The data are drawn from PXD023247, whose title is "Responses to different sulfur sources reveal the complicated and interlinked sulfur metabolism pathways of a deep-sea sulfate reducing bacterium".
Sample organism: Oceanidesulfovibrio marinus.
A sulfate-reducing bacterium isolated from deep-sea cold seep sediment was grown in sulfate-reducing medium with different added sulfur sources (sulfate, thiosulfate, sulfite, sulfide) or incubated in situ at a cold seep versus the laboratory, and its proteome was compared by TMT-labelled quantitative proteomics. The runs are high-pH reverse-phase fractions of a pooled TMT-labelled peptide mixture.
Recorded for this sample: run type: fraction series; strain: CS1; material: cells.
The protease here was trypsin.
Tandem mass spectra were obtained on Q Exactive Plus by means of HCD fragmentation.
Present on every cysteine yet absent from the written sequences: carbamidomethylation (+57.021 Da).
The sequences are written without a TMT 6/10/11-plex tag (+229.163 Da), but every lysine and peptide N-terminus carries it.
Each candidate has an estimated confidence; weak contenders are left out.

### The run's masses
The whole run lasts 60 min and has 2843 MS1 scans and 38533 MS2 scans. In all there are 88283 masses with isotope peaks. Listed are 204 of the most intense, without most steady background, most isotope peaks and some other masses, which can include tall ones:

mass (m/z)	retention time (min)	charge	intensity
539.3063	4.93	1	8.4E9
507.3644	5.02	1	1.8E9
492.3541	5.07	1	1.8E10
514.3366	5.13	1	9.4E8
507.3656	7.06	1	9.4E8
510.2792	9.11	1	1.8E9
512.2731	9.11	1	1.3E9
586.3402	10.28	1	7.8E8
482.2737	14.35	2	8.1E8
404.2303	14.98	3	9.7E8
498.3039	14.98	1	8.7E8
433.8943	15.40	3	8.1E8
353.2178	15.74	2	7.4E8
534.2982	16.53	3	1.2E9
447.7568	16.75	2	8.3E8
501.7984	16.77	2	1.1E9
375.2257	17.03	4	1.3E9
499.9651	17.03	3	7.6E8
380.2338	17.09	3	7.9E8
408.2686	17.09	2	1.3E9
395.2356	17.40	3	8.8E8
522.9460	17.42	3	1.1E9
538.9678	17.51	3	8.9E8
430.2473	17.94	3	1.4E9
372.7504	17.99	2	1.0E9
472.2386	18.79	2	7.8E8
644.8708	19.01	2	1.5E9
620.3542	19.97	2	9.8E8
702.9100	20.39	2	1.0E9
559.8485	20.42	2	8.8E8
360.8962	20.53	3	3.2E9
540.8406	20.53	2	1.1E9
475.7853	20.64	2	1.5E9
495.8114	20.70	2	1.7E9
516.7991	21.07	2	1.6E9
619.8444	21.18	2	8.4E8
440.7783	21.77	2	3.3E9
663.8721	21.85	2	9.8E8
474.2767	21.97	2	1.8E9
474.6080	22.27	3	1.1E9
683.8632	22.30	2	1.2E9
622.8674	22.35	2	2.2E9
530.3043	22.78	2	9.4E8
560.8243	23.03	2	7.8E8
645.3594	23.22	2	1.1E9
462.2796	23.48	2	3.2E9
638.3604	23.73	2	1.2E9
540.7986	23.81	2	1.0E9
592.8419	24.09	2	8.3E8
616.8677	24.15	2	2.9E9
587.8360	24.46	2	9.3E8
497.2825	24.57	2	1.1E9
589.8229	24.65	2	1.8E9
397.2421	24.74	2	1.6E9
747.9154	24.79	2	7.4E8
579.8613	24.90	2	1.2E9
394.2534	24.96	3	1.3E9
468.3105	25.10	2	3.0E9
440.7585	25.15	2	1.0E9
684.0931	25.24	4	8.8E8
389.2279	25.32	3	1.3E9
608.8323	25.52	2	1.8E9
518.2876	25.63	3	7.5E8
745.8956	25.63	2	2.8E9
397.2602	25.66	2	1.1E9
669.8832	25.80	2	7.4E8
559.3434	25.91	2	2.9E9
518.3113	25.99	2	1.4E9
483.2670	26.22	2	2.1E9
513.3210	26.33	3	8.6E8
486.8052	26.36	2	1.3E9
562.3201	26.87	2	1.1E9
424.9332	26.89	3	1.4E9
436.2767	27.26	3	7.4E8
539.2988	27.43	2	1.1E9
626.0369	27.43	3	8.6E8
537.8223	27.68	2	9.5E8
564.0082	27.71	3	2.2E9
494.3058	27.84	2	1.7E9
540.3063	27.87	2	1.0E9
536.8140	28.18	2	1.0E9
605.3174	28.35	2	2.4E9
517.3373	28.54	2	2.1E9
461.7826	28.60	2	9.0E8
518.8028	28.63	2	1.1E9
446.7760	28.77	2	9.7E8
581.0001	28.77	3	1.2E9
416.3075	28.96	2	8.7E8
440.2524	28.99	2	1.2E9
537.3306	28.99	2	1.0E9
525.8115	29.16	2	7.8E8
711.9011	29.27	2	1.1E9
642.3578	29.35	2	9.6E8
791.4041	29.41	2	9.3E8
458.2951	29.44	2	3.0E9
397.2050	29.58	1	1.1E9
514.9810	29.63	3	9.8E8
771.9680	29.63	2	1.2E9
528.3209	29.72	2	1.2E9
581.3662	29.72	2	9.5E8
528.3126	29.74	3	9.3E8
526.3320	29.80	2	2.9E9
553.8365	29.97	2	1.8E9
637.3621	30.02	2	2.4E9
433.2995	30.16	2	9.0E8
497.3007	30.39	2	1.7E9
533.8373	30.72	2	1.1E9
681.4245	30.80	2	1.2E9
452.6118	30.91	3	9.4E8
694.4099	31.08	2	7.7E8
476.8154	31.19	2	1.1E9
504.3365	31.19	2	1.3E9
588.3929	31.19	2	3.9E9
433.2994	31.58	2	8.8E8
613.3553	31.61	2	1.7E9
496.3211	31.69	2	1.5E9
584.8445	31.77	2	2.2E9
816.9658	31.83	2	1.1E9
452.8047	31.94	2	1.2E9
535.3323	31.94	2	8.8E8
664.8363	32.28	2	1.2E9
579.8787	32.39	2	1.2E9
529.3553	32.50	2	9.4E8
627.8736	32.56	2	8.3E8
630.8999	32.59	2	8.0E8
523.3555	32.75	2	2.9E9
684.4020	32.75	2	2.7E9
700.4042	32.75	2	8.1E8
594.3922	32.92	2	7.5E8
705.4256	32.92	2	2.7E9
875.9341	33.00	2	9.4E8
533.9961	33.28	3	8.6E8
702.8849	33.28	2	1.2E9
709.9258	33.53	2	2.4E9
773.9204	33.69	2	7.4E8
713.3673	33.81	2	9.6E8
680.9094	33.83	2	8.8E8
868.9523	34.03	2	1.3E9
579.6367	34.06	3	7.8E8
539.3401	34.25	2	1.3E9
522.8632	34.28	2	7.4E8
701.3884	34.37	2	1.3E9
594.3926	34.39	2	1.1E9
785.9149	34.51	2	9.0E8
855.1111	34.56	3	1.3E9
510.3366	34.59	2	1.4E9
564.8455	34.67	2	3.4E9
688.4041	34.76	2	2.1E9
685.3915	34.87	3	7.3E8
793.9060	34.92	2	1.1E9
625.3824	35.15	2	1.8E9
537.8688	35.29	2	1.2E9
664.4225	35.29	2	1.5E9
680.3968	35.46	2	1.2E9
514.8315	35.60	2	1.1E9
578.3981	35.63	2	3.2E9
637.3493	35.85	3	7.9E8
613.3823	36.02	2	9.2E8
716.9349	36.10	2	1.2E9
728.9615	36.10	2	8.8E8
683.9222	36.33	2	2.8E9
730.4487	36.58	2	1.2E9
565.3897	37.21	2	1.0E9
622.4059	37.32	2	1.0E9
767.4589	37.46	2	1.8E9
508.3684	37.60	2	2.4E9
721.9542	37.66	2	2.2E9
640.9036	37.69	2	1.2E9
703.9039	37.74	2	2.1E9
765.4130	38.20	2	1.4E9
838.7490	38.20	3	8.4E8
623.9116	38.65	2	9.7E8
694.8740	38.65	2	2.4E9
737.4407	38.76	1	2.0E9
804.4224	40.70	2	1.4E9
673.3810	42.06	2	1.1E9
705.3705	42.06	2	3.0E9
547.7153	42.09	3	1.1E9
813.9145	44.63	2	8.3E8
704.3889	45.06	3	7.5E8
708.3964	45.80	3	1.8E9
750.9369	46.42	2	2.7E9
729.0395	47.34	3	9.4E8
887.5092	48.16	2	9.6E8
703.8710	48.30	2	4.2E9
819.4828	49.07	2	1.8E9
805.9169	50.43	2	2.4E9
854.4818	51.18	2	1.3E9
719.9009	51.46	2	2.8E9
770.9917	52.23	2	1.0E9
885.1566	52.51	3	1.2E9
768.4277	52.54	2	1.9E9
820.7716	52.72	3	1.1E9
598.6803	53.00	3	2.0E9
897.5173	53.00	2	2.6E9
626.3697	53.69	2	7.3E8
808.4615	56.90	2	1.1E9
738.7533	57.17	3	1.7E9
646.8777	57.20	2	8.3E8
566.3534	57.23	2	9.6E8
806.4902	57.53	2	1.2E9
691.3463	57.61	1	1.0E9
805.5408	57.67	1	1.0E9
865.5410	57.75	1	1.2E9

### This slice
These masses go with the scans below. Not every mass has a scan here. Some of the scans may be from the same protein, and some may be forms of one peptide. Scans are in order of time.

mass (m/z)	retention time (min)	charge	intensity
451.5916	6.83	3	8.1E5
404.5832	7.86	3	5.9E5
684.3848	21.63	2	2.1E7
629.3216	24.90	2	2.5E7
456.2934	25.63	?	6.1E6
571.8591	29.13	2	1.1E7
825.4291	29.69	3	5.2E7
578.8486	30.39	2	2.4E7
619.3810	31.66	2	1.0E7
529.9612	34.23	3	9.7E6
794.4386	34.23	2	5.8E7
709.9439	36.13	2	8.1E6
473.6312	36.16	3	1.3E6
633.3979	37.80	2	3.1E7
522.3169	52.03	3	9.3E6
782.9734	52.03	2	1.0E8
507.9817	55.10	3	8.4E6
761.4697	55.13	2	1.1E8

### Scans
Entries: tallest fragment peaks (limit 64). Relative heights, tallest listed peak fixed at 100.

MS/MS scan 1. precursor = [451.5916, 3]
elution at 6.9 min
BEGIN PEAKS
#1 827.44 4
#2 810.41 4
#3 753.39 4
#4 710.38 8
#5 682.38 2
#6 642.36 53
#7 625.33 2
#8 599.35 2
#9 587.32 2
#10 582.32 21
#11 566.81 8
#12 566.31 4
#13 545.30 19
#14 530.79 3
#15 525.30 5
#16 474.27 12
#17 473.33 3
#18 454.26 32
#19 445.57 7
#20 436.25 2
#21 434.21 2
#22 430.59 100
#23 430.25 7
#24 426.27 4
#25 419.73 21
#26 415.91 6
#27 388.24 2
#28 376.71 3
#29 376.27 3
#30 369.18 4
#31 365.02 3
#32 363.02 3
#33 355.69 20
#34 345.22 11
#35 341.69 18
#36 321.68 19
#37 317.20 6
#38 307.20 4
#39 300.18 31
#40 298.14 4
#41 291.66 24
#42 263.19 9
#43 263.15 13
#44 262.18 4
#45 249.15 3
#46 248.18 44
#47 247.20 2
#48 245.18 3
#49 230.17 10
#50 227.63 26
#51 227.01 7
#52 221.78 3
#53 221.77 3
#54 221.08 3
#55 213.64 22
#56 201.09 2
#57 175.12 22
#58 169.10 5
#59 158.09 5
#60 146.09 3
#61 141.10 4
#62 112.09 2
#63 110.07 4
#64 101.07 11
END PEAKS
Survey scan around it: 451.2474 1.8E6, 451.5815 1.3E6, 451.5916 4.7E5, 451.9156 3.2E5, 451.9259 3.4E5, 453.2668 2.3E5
Candidates, best first: no peptide assigned
Seems to contain ions of: SHAGQPAEAVR (3+, m/z 451.25): y1 (175.12) | y3 (345.22) | b2 (454.26) | y4 (474.27) | b3 (525.30) | y5 (545.30) | b4 (582.32) | y6 (642.36) | b5 (710.38) | y8 (827.44)

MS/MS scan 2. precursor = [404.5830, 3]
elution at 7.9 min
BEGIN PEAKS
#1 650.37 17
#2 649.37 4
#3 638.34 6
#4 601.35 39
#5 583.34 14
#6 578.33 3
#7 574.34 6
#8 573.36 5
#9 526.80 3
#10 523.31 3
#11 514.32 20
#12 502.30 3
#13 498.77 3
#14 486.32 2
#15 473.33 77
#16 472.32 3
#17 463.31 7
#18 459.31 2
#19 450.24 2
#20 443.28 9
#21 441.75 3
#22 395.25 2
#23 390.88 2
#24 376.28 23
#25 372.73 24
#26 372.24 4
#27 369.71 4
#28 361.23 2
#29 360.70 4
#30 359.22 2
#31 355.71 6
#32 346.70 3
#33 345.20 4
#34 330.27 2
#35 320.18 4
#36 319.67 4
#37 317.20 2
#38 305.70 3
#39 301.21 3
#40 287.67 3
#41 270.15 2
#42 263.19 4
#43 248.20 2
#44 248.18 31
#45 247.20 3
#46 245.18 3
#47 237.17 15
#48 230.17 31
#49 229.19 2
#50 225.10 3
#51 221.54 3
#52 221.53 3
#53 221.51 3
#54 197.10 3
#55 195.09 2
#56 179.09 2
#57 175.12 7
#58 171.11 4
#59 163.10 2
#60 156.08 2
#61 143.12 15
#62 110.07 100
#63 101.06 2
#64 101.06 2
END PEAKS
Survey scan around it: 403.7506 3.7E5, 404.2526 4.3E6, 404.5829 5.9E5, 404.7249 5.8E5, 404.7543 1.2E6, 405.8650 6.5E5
Candidates, best first:
#1 AAAASHPK with an M+1 precursor 99%
Identified fragments: y1 (376.28) | y2 (473.33) | y2 2+ (237.17) | y3 2+ (305.70) | b1 (301.21) | b2 (372.24) | b3 (443.28) | b4 (514.32) | b5 (601.35) | b6 2+ (369.71) | b5-H2O (583.34) | b6-H2O 2+ (360.70) | a4 (486.32) | a5 (573.36) | SH-CO internal (197.10) | SH internal (225.10) | imm(H) (110.07) | tag ion (230.17)

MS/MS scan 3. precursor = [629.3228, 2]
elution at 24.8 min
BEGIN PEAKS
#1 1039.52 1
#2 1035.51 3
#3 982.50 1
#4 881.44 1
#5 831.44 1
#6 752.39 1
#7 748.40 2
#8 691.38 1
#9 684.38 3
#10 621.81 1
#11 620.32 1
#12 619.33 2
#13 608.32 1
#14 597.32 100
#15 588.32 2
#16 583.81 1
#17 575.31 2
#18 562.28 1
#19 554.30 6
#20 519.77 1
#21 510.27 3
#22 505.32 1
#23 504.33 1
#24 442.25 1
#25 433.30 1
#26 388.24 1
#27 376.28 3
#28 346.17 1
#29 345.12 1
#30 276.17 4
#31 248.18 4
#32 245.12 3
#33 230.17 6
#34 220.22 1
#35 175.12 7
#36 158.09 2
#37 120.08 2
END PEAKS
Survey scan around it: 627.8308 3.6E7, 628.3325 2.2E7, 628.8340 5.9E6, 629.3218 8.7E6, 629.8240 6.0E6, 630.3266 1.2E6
Candidates, best first:
#1 M[Oxidation]ELEFTSR 90%
Identified fragments: y1 (175.12) | y4 (510.27) | y6 (752.39) | y7 (881.44) | b3 (619.33) | y1-NH3 (158.09) | y2-NH3 (245.12) | y3-NH3 (346.17) | b2-CH4SO (442.25) | b4-CH4SO (684.38) | b5-CH4SO (831.44) | prec-CH4SO 2+ (597.32) | prec-H2O 2+ (620.32) | imm(F) (120.08) | tag ion (230.17)

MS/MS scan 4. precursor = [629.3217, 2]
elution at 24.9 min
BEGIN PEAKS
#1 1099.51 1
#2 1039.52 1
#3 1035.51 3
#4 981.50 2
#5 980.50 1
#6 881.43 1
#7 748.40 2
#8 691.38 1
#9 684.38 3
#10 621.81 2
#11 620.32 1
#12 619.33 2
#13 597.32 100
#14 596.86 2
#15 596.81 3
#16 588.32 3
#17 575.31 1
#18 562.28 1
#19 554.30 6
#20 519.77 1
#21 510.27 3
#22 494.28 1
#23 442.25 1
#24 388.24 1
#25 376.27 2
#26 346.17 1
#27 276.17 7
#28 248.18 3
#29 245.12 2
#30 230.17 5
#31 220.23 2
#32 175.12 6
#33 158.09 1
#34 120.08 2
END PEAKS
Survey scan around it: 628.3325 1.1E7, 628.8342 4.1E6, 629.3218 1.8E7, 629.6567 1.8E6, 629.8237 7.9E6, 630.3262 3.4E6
Same precursor as scan 3 and at about the same time. The peaks in common include that scan's b3, y1, y4 and y7.
Candidates, best first:
#1 M[Oxidation]ELEFTSR 90%
Identified fragments: y1 (175.12) | y4 (510.27) | y7 (881.43) | b3 (619.33) | y1-NH3 (158.09) | y2-NH3 (245.12) | y3-NH3 (346.17) | b2-CH4SO (442.25) | b4-CH4SO (684.38) | prec-CH4SO 2+ (597.32) | prec-H2O 2+ (620.32) | imm(F) (120.08) | tag ion (230.17)

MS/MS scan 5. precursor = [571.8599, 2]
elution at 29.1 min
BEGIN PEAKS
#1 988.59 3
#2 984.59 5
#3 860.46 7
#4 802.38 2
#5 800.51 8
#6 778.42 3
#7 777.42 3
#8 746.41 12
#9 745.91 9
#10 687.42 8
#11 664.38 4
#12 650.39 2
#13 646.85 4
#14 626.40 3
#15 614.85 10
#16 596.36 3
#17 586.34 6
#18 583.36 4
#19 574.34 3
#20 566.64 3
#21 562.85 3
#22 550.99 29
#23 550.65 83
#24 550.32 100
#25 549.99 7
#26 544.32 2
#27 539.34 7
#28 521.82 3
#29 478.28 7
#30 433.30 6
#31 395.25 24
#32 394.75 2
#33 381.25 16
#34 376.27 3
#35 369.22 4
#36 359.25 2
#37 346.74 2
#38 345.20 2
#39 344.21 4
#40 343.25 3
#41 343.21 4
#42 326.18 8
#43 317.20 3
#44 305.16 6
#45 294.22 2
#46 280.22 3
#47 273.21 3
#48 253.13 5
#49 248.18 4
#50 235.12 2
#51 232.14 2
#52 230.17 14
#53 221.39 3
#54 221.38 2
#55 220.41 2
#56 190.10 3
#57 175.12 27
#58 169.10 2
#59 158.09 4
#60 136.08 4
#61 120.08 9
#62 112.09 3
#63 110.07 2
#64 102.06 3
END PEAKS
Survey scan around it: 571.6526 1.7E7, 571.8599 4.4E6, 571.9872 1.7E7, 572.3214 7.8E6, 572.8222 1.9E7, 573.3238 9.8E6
Candidates, best first:
#1 STVGLIPAR 80%
Identified fragments: y1 (175.12) | y3 (343.21) | y6 (626.40) | b1 (317.20) | b4 (574.34) | b5 (687.42) | b6 (800.51) | y1-NH3 (158.09) | y3-NH3 (326.18) | prec-H2O 2+ (562.85) | imm(R-NH3) (112.09) | tag ion (230.17)

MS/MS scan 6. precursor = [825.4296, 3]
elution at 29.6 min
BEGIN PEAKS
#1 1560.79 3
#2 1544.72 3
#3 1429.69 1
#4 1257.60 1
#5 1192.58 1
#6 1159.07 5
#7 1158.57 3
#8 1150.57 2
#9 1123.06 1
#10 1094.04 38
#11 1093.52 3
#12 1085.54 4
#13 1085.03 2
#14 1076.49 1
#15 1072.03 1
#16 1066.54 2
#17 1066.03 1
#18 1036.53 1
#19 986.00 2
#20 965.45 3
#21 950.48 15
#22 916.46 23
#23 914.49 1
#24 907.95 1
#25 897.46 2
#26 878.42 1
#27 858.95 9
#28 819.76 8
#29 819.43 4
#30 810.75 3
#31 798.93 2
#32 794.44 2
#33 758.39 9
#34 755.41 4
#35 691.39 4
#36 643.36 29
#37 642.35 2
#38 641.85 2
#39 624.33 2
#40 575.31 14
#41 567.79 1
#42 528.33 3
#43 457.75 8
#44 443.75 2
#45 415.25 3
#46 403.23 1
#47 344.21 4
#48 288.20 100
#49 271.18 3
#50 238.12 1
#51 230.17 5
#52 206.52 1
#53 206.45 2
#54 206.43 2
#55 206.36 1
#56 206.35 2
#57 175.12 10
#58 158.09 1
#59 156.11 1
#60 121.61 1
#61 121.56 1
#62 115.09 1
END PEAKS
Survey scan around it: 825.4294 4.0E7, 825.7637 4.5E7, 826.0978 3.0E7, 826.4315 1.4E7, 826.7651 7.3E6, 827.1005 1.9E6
Candidates, best first:
#1 NAIDDRPASLVQSSTDATDLR 99%
Identified fragments: y1 (175.12) | y2 (288.20) | y3 (403.23) | y5 (575.31) | y8 (878.42) | y9 (965.45) | y10 (1093.52) | y11 (1192.58) | y15 (1560.79) | y16 2+ (858.95) | y17 2+ (916.46) | y20 2+ (1066.03) | b1 (344.21) | b2 (415.25) | b3 (528.33) | b4 (643.36) | b5 (758.39) | b6 (914.49) | b6 2+ (457.75) | b10 2+ (641.85) | b11 2+ (691.39) | b12 2+ (755.41) | b13 2+ (798.93) | b16 2+ (950.48) | b17 2+ (986.00) | b18 2+ (1036.53) | b19 2+ (1094.04) | b20 2+ (1150.57) | y1-NH3 (158.09) | y2-NH3 (271.18) | y17-NH3 2+ (907.95) | b6-NH3 (897.46) | b19-H2O 2+ (1085.03) | b19-NH3 2+ (1085.54) | prec-H2O 3+ (819.43) | prec-NH3 3+ (819.76) | tag ion (230.17) | b10 2+ isotope (642.35) | y20 2+ isotope (1066.54)

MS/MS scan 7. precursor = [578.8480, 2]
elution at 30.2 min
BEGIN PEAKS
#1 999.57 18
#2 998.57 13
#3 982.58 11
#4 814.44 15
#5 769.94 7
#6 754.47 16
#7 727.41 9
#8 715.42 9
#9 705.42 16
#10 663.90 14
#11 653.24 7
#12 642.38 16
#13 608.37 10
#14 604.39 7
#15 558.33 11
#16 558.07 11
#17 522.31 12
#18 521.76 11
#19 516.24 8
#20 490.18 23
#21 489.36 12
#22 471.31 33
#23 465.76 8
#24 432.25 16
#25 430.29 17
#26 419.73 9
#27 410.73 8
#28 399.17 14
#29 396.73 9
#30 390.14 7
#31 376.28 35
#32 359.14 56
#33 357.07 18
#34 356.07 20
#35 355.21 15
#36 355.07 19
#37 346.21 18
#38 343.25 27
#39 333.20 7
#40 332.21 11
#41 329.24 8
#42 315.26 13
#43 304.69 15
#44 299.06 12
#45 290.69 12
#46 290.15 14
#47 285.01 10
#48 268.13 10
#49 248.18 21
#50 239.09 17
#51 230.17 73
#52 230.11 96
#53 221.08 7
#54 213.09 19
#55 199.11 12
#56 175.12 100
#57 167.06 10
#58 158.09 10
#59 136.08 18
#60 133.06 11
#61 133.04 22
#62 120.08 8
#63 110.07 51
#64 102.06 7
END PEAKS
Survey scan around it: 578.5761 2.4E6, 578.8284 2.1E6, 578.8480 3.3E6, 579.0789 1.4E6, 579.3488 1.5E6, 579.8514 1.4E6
Candidates, best first:
#1 LSPLNVER 60%
Identified fragments: y1 (175.12) | y6 (727.41) | y7 (814.44) | b1 (343.25) | b2 (430.29) | b5 (754.47) | b7 (982.58) | y1-NH3 (158.09) | a1 (315.26) | imm(E) (102.06) | tag ion (230.17)

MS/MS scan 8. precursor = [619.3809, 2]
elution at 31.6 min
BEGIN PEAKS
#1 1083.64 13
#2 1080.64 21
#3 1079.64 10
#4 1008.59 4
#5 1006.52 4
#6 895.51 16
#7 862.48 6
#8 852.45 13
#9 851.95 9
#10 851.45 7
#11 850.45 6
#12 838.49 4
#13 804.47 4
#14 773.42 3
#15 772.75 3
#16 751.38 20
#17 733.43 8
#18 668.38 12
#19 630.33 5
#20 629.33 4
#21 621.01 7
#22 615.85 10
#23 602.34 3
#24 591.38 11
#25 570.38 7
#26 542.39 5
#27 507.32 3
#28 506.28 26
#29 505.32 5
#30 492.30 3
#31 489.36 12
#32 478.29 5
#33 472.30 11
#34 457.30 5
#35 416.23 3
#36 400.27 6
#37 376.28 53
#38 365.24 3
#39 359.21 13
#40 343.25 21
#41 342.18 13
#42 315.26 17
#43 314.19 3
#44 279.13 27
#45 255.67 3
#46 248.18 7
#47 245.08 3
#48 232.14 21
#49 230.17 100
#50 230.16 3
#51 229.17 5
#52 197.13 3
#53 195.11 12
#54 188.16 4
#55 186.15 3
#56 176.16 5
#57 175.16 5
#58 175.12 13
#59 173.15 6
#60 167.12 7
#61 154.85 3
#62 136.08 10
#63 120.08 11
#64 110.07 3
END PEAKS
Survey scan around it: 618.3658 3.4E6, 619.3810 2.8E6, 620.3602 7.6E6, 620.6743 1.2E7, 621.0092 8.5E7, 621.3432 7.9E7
Candidates, best first:
#1 IGGIYEK 99%
Identified fragments: y1 (376.28) | y2 (505.32) | y3 (668.38) | y5 (838.49) | y6 (895.51) | b1 (343.25) | b2 (400.27) | b3 (457.30) | b4 (570.38) | b6 (862.48) | a1 (315.26) | a4 (542.39) | imm(Y) (136.08) | tag ion (230.17)

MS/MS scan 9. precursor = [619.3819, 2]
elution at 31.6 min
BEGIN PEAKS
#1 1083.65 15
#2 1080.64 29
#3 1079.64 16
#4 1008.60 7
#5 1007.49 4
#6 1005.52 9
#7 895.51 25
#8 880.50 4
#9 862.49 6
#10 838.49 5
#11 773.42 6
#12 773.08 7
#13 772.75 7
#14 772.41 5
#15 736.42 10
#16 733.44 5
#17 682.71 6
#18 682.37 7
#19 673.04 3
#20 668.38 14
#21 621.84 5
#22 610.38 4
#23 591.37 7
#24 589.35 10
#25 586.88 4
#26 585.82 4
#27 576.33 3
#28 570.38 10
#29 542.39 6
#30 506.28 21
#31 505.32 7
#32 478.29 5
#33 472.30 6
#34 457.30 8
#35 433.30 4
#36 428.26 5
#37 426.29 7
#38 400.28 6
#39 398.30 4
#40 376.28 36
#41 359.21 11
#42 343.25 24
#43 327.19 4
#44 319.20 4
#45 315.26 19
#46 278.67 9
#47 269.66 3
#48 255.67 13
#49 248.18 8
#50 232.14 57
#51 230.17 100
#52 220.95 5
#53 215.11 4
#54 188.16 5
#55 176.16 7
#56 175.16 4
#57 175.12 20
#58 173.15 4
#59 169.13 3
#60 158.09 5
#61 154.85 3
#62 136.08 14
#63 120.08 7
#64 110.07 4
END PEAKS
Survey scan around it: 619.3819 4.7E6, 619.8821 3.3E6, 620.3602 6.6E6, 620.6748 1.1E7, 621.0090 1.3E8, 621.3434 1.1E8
Same precursor as scan 8 and at about the same time. The peaks in common include scan 8's b3, b4, b6, y1, y2, y3, y5 and y6.
Candidates, best first:
#1 IGGIYEK 99%
Identified fragments: y1 (376.28) | y2 (505.32) | y3 (668.38) | y5 (838.49) | y6 (895.51) | b1 (343.25) | b2 (400.28) | b3 (457.30) | b4 (570.38) | b5 (733.44) | b6 (862.49) | a1 (315.26) | a4 (542.39) | prec-H2O 2+ (610.38) | imm(Y) (136.08) | tag ion (230.17)

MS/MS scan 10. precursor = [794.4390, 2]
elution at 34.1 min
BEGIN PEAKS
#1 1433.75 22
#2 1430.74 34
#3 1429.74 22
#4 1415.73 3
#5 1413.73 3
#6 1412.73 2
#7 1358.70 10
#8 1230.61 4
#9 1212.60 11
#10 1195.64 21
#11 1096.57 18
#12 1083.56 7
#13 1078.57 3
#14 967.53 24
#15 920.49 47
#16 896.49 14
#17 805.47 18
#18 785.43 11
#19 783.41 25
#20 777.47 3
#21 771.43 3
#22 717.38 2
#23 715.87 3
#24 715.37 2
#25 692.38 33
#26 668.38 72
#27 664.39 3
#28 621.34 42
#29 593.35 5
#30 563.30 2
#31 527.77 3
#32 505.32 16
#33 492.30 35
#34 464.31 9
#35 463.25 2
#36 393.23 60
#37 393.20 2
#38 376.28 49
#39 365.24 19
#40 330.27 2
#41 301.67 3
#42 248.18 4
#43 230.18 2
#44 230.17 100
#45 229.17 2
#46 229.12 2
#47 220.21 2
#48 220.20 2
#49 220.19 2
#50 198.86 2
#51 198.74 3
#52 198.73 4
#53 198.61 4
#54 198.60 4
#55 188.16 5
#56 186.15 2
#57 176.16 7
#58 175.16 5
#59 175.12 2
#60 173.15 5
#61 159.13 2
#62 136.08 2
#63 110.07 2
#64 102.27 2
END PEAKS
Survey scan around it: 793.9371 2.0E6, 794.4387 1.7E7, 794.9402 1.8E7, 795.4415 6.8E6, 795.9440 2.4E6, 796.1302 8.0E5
Candidates, best first:
#1 YVEAIDYEK 99%
Identified fragments: y1 (376.28) | y2 (505.32) | y3 (668.38) | y4 (783.41) | y5 (896.49) | y6 (967.53) | y7 (1096.57) | y8 (1195.64) | b1 (393.23) | b2 (492.30) | b3 (621.34) | b4 (692.38) | b5 (805.47) | b6 (920.49) | b7 (1083.56) | b8 (1212.60) | y7-H2O (1078.57) | a1 (365.24) | a2 (464.31) | a3 (593.35) | a4 (664.39) | a5 (777.47) | prec-H2O 2+ (785.43) | VE internal (229.12) | imm(Y) (136.08) | tag ion (230.17)

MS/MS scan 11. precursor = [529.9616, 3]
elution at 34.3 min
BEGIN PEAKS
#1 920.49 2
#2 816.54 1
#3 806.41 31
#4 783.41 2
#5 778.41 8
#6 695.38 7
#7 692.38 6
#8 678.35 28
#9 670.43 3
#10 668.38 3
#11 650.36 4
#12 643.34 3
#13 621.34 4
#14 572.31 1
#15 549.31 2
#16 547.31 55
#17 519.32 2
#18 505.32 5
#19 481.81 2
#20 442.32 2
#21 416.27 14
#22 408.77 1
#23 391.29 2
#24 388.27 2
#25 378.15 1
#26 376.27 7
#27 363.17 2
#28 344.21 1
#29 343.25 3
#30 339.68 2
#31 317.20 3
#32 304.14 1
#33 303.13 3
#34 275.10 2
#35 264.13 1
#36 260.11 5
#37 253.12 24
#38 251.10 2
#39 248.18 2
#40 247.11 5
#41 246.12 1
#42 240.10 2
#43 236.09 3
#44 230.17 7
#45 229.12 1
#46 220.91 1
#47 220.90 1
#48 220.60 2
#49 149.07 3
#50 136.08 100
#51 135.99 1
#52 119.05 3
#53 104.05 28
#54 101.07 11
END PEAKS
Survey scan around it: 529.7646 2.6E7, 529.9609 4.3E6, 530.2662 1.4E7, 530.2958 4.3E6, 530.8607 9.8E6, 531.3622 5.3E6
Same neutral mass as scan 10, at another charge and at about the same time. Shared peaks include scan 10's b3, b4, b6, y1, y2, y3 and y4.
Candidates, best first:
#1 YVEAIDYEK 99%
Identified fragments: y1 (376.27) | y2 (505.32) | y3 (668.38) | y4 (783.41) | b3 (621.34) | b4 (692.38) | b6 (920.49) | imm(Y) (136.08) | tag ion (230.17)

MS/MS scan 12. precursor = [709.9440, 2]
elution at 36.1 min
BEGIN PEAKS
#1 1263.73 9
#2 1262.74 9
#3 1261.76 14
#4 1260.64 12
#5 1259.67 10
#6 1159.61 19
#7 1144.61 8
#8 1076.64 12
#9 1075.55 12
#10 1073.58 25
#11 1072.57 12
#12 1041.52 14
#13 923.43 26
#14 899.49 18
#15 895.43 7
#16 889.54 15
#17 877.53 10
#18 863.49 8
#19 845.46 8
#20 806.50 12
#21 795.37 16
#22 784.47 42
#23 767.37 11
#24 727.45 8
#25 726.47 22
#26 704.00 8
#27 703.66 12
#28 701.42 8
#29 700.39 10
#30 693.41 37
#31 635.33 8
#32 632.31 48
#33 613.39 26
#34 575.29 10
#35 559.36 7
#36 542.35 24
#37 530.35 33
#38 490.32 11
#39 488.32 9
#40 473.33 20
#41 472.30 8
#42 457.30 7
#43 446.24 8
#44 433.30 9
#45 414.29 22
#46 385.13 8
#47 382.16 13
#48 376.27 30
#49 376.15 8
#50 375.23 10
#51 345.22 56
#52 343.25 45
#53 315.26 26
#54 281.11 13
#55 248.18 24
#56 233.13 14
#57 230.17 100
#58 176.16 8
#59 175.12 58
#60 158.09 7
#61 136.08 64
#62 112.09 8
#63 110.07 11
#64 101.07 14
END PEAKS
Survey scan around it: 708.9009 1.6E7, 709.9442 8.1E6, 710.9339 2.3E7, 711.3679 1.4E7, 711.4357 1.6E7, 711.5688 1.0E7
Candidates, best first:
#1 LAQAIYGPK 99%
Identified fragments: y1 (376.27) | y2 (473.33) | y3 (530.35) | y4 (693.41) | y5 (806.50) | y6 (877.53) | y8 (1076.64) | b1 (343.25) | b2 (414.29) | b3 (542.35) | b4 (613.39) | b5 (726.47) | b6 (889.54) | a1 (315.26) | prec-NH3 2+ (701.42) | imm(Q) (101.07) | imm(Y) (136.08) | tag ion (230.17)

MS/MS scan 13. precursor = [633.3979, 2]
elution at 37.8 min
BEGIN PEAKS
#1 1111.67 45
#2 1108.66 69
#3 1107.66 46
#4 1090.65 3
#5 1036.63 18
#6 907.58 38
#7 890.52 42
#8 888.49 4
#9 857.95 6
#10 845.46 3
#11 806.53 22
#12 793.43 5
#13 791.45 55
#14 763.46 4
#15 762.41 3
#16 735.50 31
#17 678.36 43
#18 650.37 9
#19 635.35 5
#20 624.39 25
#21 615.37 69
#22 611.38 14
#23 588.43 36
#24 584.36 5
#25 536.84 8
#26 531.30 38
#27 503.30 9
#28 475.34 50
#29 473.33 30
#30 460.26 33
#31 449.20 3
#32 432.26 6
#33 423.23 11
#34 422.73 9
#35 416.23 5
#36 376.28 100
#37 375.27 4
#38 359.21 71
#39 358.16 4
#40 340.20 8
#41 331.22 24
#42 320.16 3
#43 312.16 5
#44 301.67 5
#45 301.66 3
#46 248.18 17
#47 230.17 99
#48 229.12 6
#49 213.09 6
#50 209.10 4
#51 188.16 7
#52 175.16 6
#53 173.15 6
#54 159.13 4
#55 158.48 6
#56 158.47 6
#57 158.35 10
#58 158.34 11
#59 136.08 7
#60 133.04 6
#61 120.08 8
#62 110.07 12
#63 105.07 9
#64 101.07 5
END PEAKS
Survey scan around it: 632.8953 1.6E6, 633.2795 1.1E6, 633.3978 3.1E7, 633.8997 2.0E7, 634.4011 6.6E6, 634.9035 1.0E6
Candidates, best first:
#1 ETAFLVK 99%
Identified fragments: y1 (376.28) | y2 (475.34) | y3 (588.43) | y4 (735.50) | y5 (806.53) | y6 (907.58) | b1 (359.21) | b2 (460.26) | b3 (531.30) | b4 (678.36) | b5 (791.45) | b6 (890.52) | a1 (331.22) | a2 (432.26) | a3 (503.30) | a4 (650.37) | a5 (763.46) | prec-H2O 2+ (624.39) | TAF internal (320.16) | imm(F) (120.08) | tag ion (230.17)

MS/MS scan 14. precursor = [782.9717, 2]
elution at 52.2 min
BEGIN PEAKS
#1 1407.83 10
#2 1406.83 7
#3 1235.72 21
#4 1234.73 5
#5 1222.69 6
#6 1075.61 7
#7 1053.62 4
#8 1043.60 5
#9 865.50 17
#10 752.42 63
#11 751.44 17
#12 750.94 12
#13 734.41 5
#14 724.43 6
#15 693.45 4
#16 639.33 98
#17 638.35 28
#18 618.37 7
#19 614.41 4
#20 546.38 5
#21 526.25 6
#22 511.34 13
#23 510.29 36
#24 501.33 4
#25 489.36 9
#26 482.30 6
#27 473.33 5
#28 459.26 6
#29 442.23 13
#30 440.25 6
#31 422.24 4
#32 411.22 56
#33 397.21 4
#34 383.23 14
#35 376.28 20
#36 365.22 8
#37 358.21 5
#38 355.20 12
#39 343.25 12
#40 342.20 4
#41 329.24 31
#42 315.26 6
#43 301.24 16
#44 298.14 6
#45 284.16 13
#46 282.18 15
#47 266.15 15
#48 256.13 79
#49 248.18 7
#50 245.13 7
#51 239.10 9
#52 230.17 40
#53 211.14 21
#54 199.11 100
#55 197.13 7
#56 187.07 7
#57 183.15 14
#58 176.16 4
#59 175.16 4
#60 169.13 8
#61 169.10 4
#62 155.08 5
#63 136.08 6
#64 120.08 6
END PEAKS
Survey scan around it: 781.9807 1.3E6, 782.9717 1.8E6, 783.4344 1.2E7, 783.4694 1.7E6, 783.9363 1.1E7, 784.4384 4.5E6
Candidates, best first:
#1 ISALEEFGIK 90%
Identified fragments: y1 (376.28) | y2 (489.36) | y3 (546.38) | y4 (693.45) | y9 (1222.69) | b1 (343.25) | b3 (501.33) | b4 (614.41) | a1 (315.26) | a3 (473.33) | imm(F) (120.08) | tag ion (230.17)

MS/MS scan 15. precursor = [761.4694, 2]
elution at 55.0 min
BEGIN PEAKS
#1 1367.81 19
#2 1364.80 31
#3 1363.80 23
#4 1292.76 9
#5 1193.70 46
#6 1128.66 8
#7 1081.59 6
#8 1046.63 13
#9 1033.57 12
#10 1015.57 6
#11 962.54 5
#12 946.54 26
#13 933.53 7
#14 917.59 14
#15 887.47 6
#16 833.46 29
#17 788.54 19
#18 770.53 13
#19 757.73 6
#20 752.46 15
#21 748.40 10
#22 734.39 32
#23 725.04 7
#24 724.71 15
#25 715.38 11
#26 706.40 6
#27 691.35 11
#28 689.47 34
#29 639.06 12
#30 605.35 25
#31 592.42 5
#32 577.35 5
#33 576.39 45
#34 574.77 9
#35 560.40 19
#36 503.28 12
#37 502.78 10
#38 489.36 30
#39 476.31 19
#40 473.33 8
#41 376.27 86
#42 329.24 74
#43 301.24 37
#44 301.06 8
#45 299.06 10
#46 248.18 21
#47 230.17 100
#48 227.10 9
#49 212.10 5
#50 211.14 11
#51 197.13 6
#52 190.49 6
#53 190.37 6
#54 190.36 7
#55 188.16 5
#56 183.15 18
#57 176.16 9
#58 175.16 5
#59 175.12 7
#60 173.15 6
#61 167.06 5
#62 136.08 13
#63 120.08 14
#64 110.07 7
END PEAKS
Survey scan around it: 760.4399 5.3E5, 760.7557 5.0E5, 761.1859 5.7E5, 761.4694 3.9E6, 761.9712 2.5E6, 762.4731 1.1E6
Candidates, best first:
#1 VFEEVLSLK 99%
Identified fragments: y1 (376.27) | y2 (489.36) | y3 (576.39) | y4 (689.47) | y5 (788.54) | y6 (917.59) | y7 (1046.63) | y8 (1193.70) | b1 (329.24) | b2 (476.31) | b3 (605.35) | b4 (734.39) | b5 (833.46) | b6 (946.54) | b7 (1033.57) | y5-H2O (770.53) | b7-H2O (1015.57) | a1 (301.24) | a3 (577.35) | a4 (706.40) | prec-H2O 2+ (752.46) | imm(F) (120.08) | tag ion (230.17)

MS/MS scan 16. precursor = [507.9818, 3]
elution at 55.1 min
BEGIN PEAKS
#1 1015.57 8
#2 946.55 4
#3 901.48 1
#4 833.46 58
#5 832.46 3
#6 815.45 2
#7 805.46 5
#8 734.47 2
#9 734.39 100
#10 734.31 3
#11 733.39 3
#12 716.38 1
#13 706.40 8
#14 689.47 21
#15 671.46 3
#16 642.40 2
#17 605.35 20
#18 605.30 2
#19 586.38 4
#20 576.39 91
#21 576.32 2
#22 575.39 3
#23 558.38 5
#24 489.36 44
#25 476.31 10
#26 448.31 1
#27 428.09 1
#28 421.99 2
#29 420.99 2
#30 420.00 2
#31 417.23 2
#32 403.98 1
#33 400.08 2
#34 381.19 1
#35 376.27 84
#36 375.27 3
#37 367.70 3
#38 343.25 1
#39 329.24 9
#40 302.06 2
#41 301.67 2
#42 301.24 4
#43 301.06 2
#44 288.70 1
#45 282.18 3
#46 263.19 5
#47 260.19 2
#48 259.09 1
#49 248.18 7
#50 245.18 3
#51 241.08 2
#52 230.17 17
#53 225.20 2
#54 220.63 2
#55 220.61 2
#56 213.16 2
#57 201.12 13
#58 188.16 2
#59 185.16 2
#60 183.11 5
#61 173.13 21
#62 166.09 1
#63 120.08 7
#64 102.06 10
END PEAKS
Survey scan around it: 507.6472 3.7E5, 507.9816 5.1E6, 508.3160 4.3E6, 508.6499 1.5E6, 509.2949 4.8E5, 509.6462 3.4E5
The same neutral mass as scan 15, in a different charge state and at about the same time. Recurring here: scan 15's b3, b4, b5, b6, y1, y2, y3 and y4.
Candidates, best first:
#1 VFEEVLSLK 99%
Identified fragments: y1 (376.27) | y2 (489.36) | y2 2+ (245.18) | y3 (576.39) | y3 2+ (288.70) | y4 (689.47) | b1 (329.24) | b2 (476.31) | b3 (605.35) | b4 (734.39) | b5 (833.46) | b6 (946.55) | y3-H2O (558.38) | y4-H2O (671.46) | b4-H2O (716.38) | b5-H2O (815.45) | b7-H2O (1015.57) | a1 (301.24) | a2 (448.31) | a4 (706.40) | a5 (805.46) | LS-CO internal (173.13) | LS-H2O internal (183.11) | VL-CO internal (185.16) | LS internal (201.12) | VL internal (213.16) | EE-H2O internal (241.08) | EE internal (259.09) | imm(E) (102.06) | imm(F) (120.08) | tag ion (230.17)

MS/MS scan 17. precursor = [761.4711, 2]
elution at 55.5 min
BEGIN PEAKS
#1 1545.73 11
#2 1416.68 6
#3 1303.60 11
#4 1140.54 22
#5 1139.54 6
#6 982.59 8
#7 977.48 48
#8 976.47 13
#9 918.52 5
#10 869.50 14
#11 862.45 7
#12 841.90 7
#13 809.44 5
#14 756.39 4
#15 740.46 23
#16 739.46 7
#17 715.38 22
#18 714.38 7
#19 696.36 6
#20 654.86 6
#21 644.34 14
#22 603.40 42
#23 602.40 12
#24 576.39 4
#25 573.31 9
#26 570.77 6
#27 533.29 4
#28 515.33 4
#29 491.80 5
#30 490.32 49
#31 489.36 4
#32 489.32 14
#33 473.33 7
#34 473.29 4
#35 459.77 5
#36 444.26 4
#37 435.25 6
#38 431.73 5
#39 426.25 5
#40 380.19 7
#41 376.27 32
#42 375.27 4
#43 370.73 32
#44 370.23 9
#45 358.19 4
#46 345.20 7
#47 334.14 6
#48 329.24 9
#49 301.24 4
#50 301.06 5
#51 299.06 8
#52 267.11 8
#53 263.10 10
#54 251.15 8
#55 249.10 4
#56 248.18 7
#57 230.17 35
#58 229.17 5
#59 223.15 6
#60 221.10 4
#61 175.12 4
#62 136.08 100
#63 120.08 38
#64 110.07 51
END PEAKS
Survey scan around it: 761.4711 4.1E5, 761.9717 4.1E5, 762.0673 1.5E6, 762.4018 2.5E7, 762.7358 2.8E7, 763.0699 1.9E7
Same precursor as scan 15. Recurring here: scan 15's b1, y1, y2 and y3.
Candidates, best first:
#1 VFEEVLSLK 90%
Identified fragments: y1 (376.27) | y2 (489.36) | y3 (576.39) | b1 (329.24) | a1 (301.24) | imm(F) (120.08) | tag ion (230.17)
Probably co-isolated: DVEAAFDYYLEHLNK (3+, m/z 762.40): b2 (444.26) | y2 (490.32) | y3 (603.40) | b4 (644.34) | b5 (715.38) | y4 (740.46) | b6 (862.45) | y5 (869.50) | b7 (977.48) | y6 (982.59) | b8 (1140.54) | b9 (1303.60) | b10 (1416.68) | b11 (1545.73)

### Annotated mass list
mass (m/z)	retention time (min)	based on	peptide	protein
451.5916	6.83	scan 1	no label	-
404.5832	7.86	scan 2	AAAASHPK with an M+1 precursor	FAD-binding oxidoreductase (A0ABX6NJS6)
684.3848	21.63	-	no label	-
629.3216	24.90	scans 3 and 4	M[Oxidation]ELEFTSR	FAD-binding oxidoreductase (A0ABX6NJS6)
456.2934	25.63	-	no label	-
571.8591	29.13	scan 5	STVGLIPAR (uncertain)	FAD-binding oxidoreductase (A0ABX6NJS6), if the peptide is right
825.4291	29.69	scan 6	NAIDDRPASLVQSSTDATDLR	FAD-binding oxidoreductase (A0ABX6NJS6)
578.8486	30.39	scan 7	LSPLNVER (uncertain)	Histidine kinase (A0A6P1ZKP8), if the peptide is right
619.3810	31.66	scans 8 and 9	IGGIYEK	Histidine kinase (A0A6P1ZKP8)
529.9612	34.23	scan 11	YVEAIDYEK	FAD-binding oxidoreductase (A0ABX6NJS6)
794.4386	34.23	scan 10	YVEAIDYEK	FAD-binding oxidoreductase (A0ABX6NJS6)
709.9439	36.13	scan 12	LAQAIYGPK	FAD-binding oxidoreductase (A0ABX6NJS6)
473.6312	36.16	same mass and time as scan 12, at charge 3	LAQAIYGPK	FAD-binding oxidoreductase (A0ABX6NJS6)
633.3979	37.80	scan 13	ETAFLVK	Histidine kinase (A0A6P1ZKP8)
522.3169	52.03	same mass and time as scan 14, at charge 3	ISALEEFGIK	FAD-binding oxidoreductase (A0ABX6NJS6)
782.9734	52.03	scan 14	ISALEEFGIK	FAD-binding oxidoreductase (A0ABX6NJS6)
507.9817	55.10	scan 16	VFEEVLSLK	FAD-binding oxidoreductase (A0ABX6NJS6)
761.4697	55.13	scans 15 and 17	VFEEVLSLK	FAD-binding oxidoreductase (A0ABX6NJS6)

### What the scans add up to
- Scans 2, 3, 4, 6, 10, 11, 12, 14, 15, 16 and 17: 7 peptides of FAD-binding oxidoreductase (E8L03_19270, A0ABX6NJS6). These scans cover residues 114-134, 396-414, 541-548, 635-643, 1172-1180 and 1188-1195 of its 1214 residues. Scan 5 may belong here too.
- Scans 8, 9 and 13: 2 peptides of Histidine kinase (DQK91_03075, A0A6P1ZKP8). These scans cover residues 91-97 and 302-308 of its 449 residues. Scan 7 may belong here too.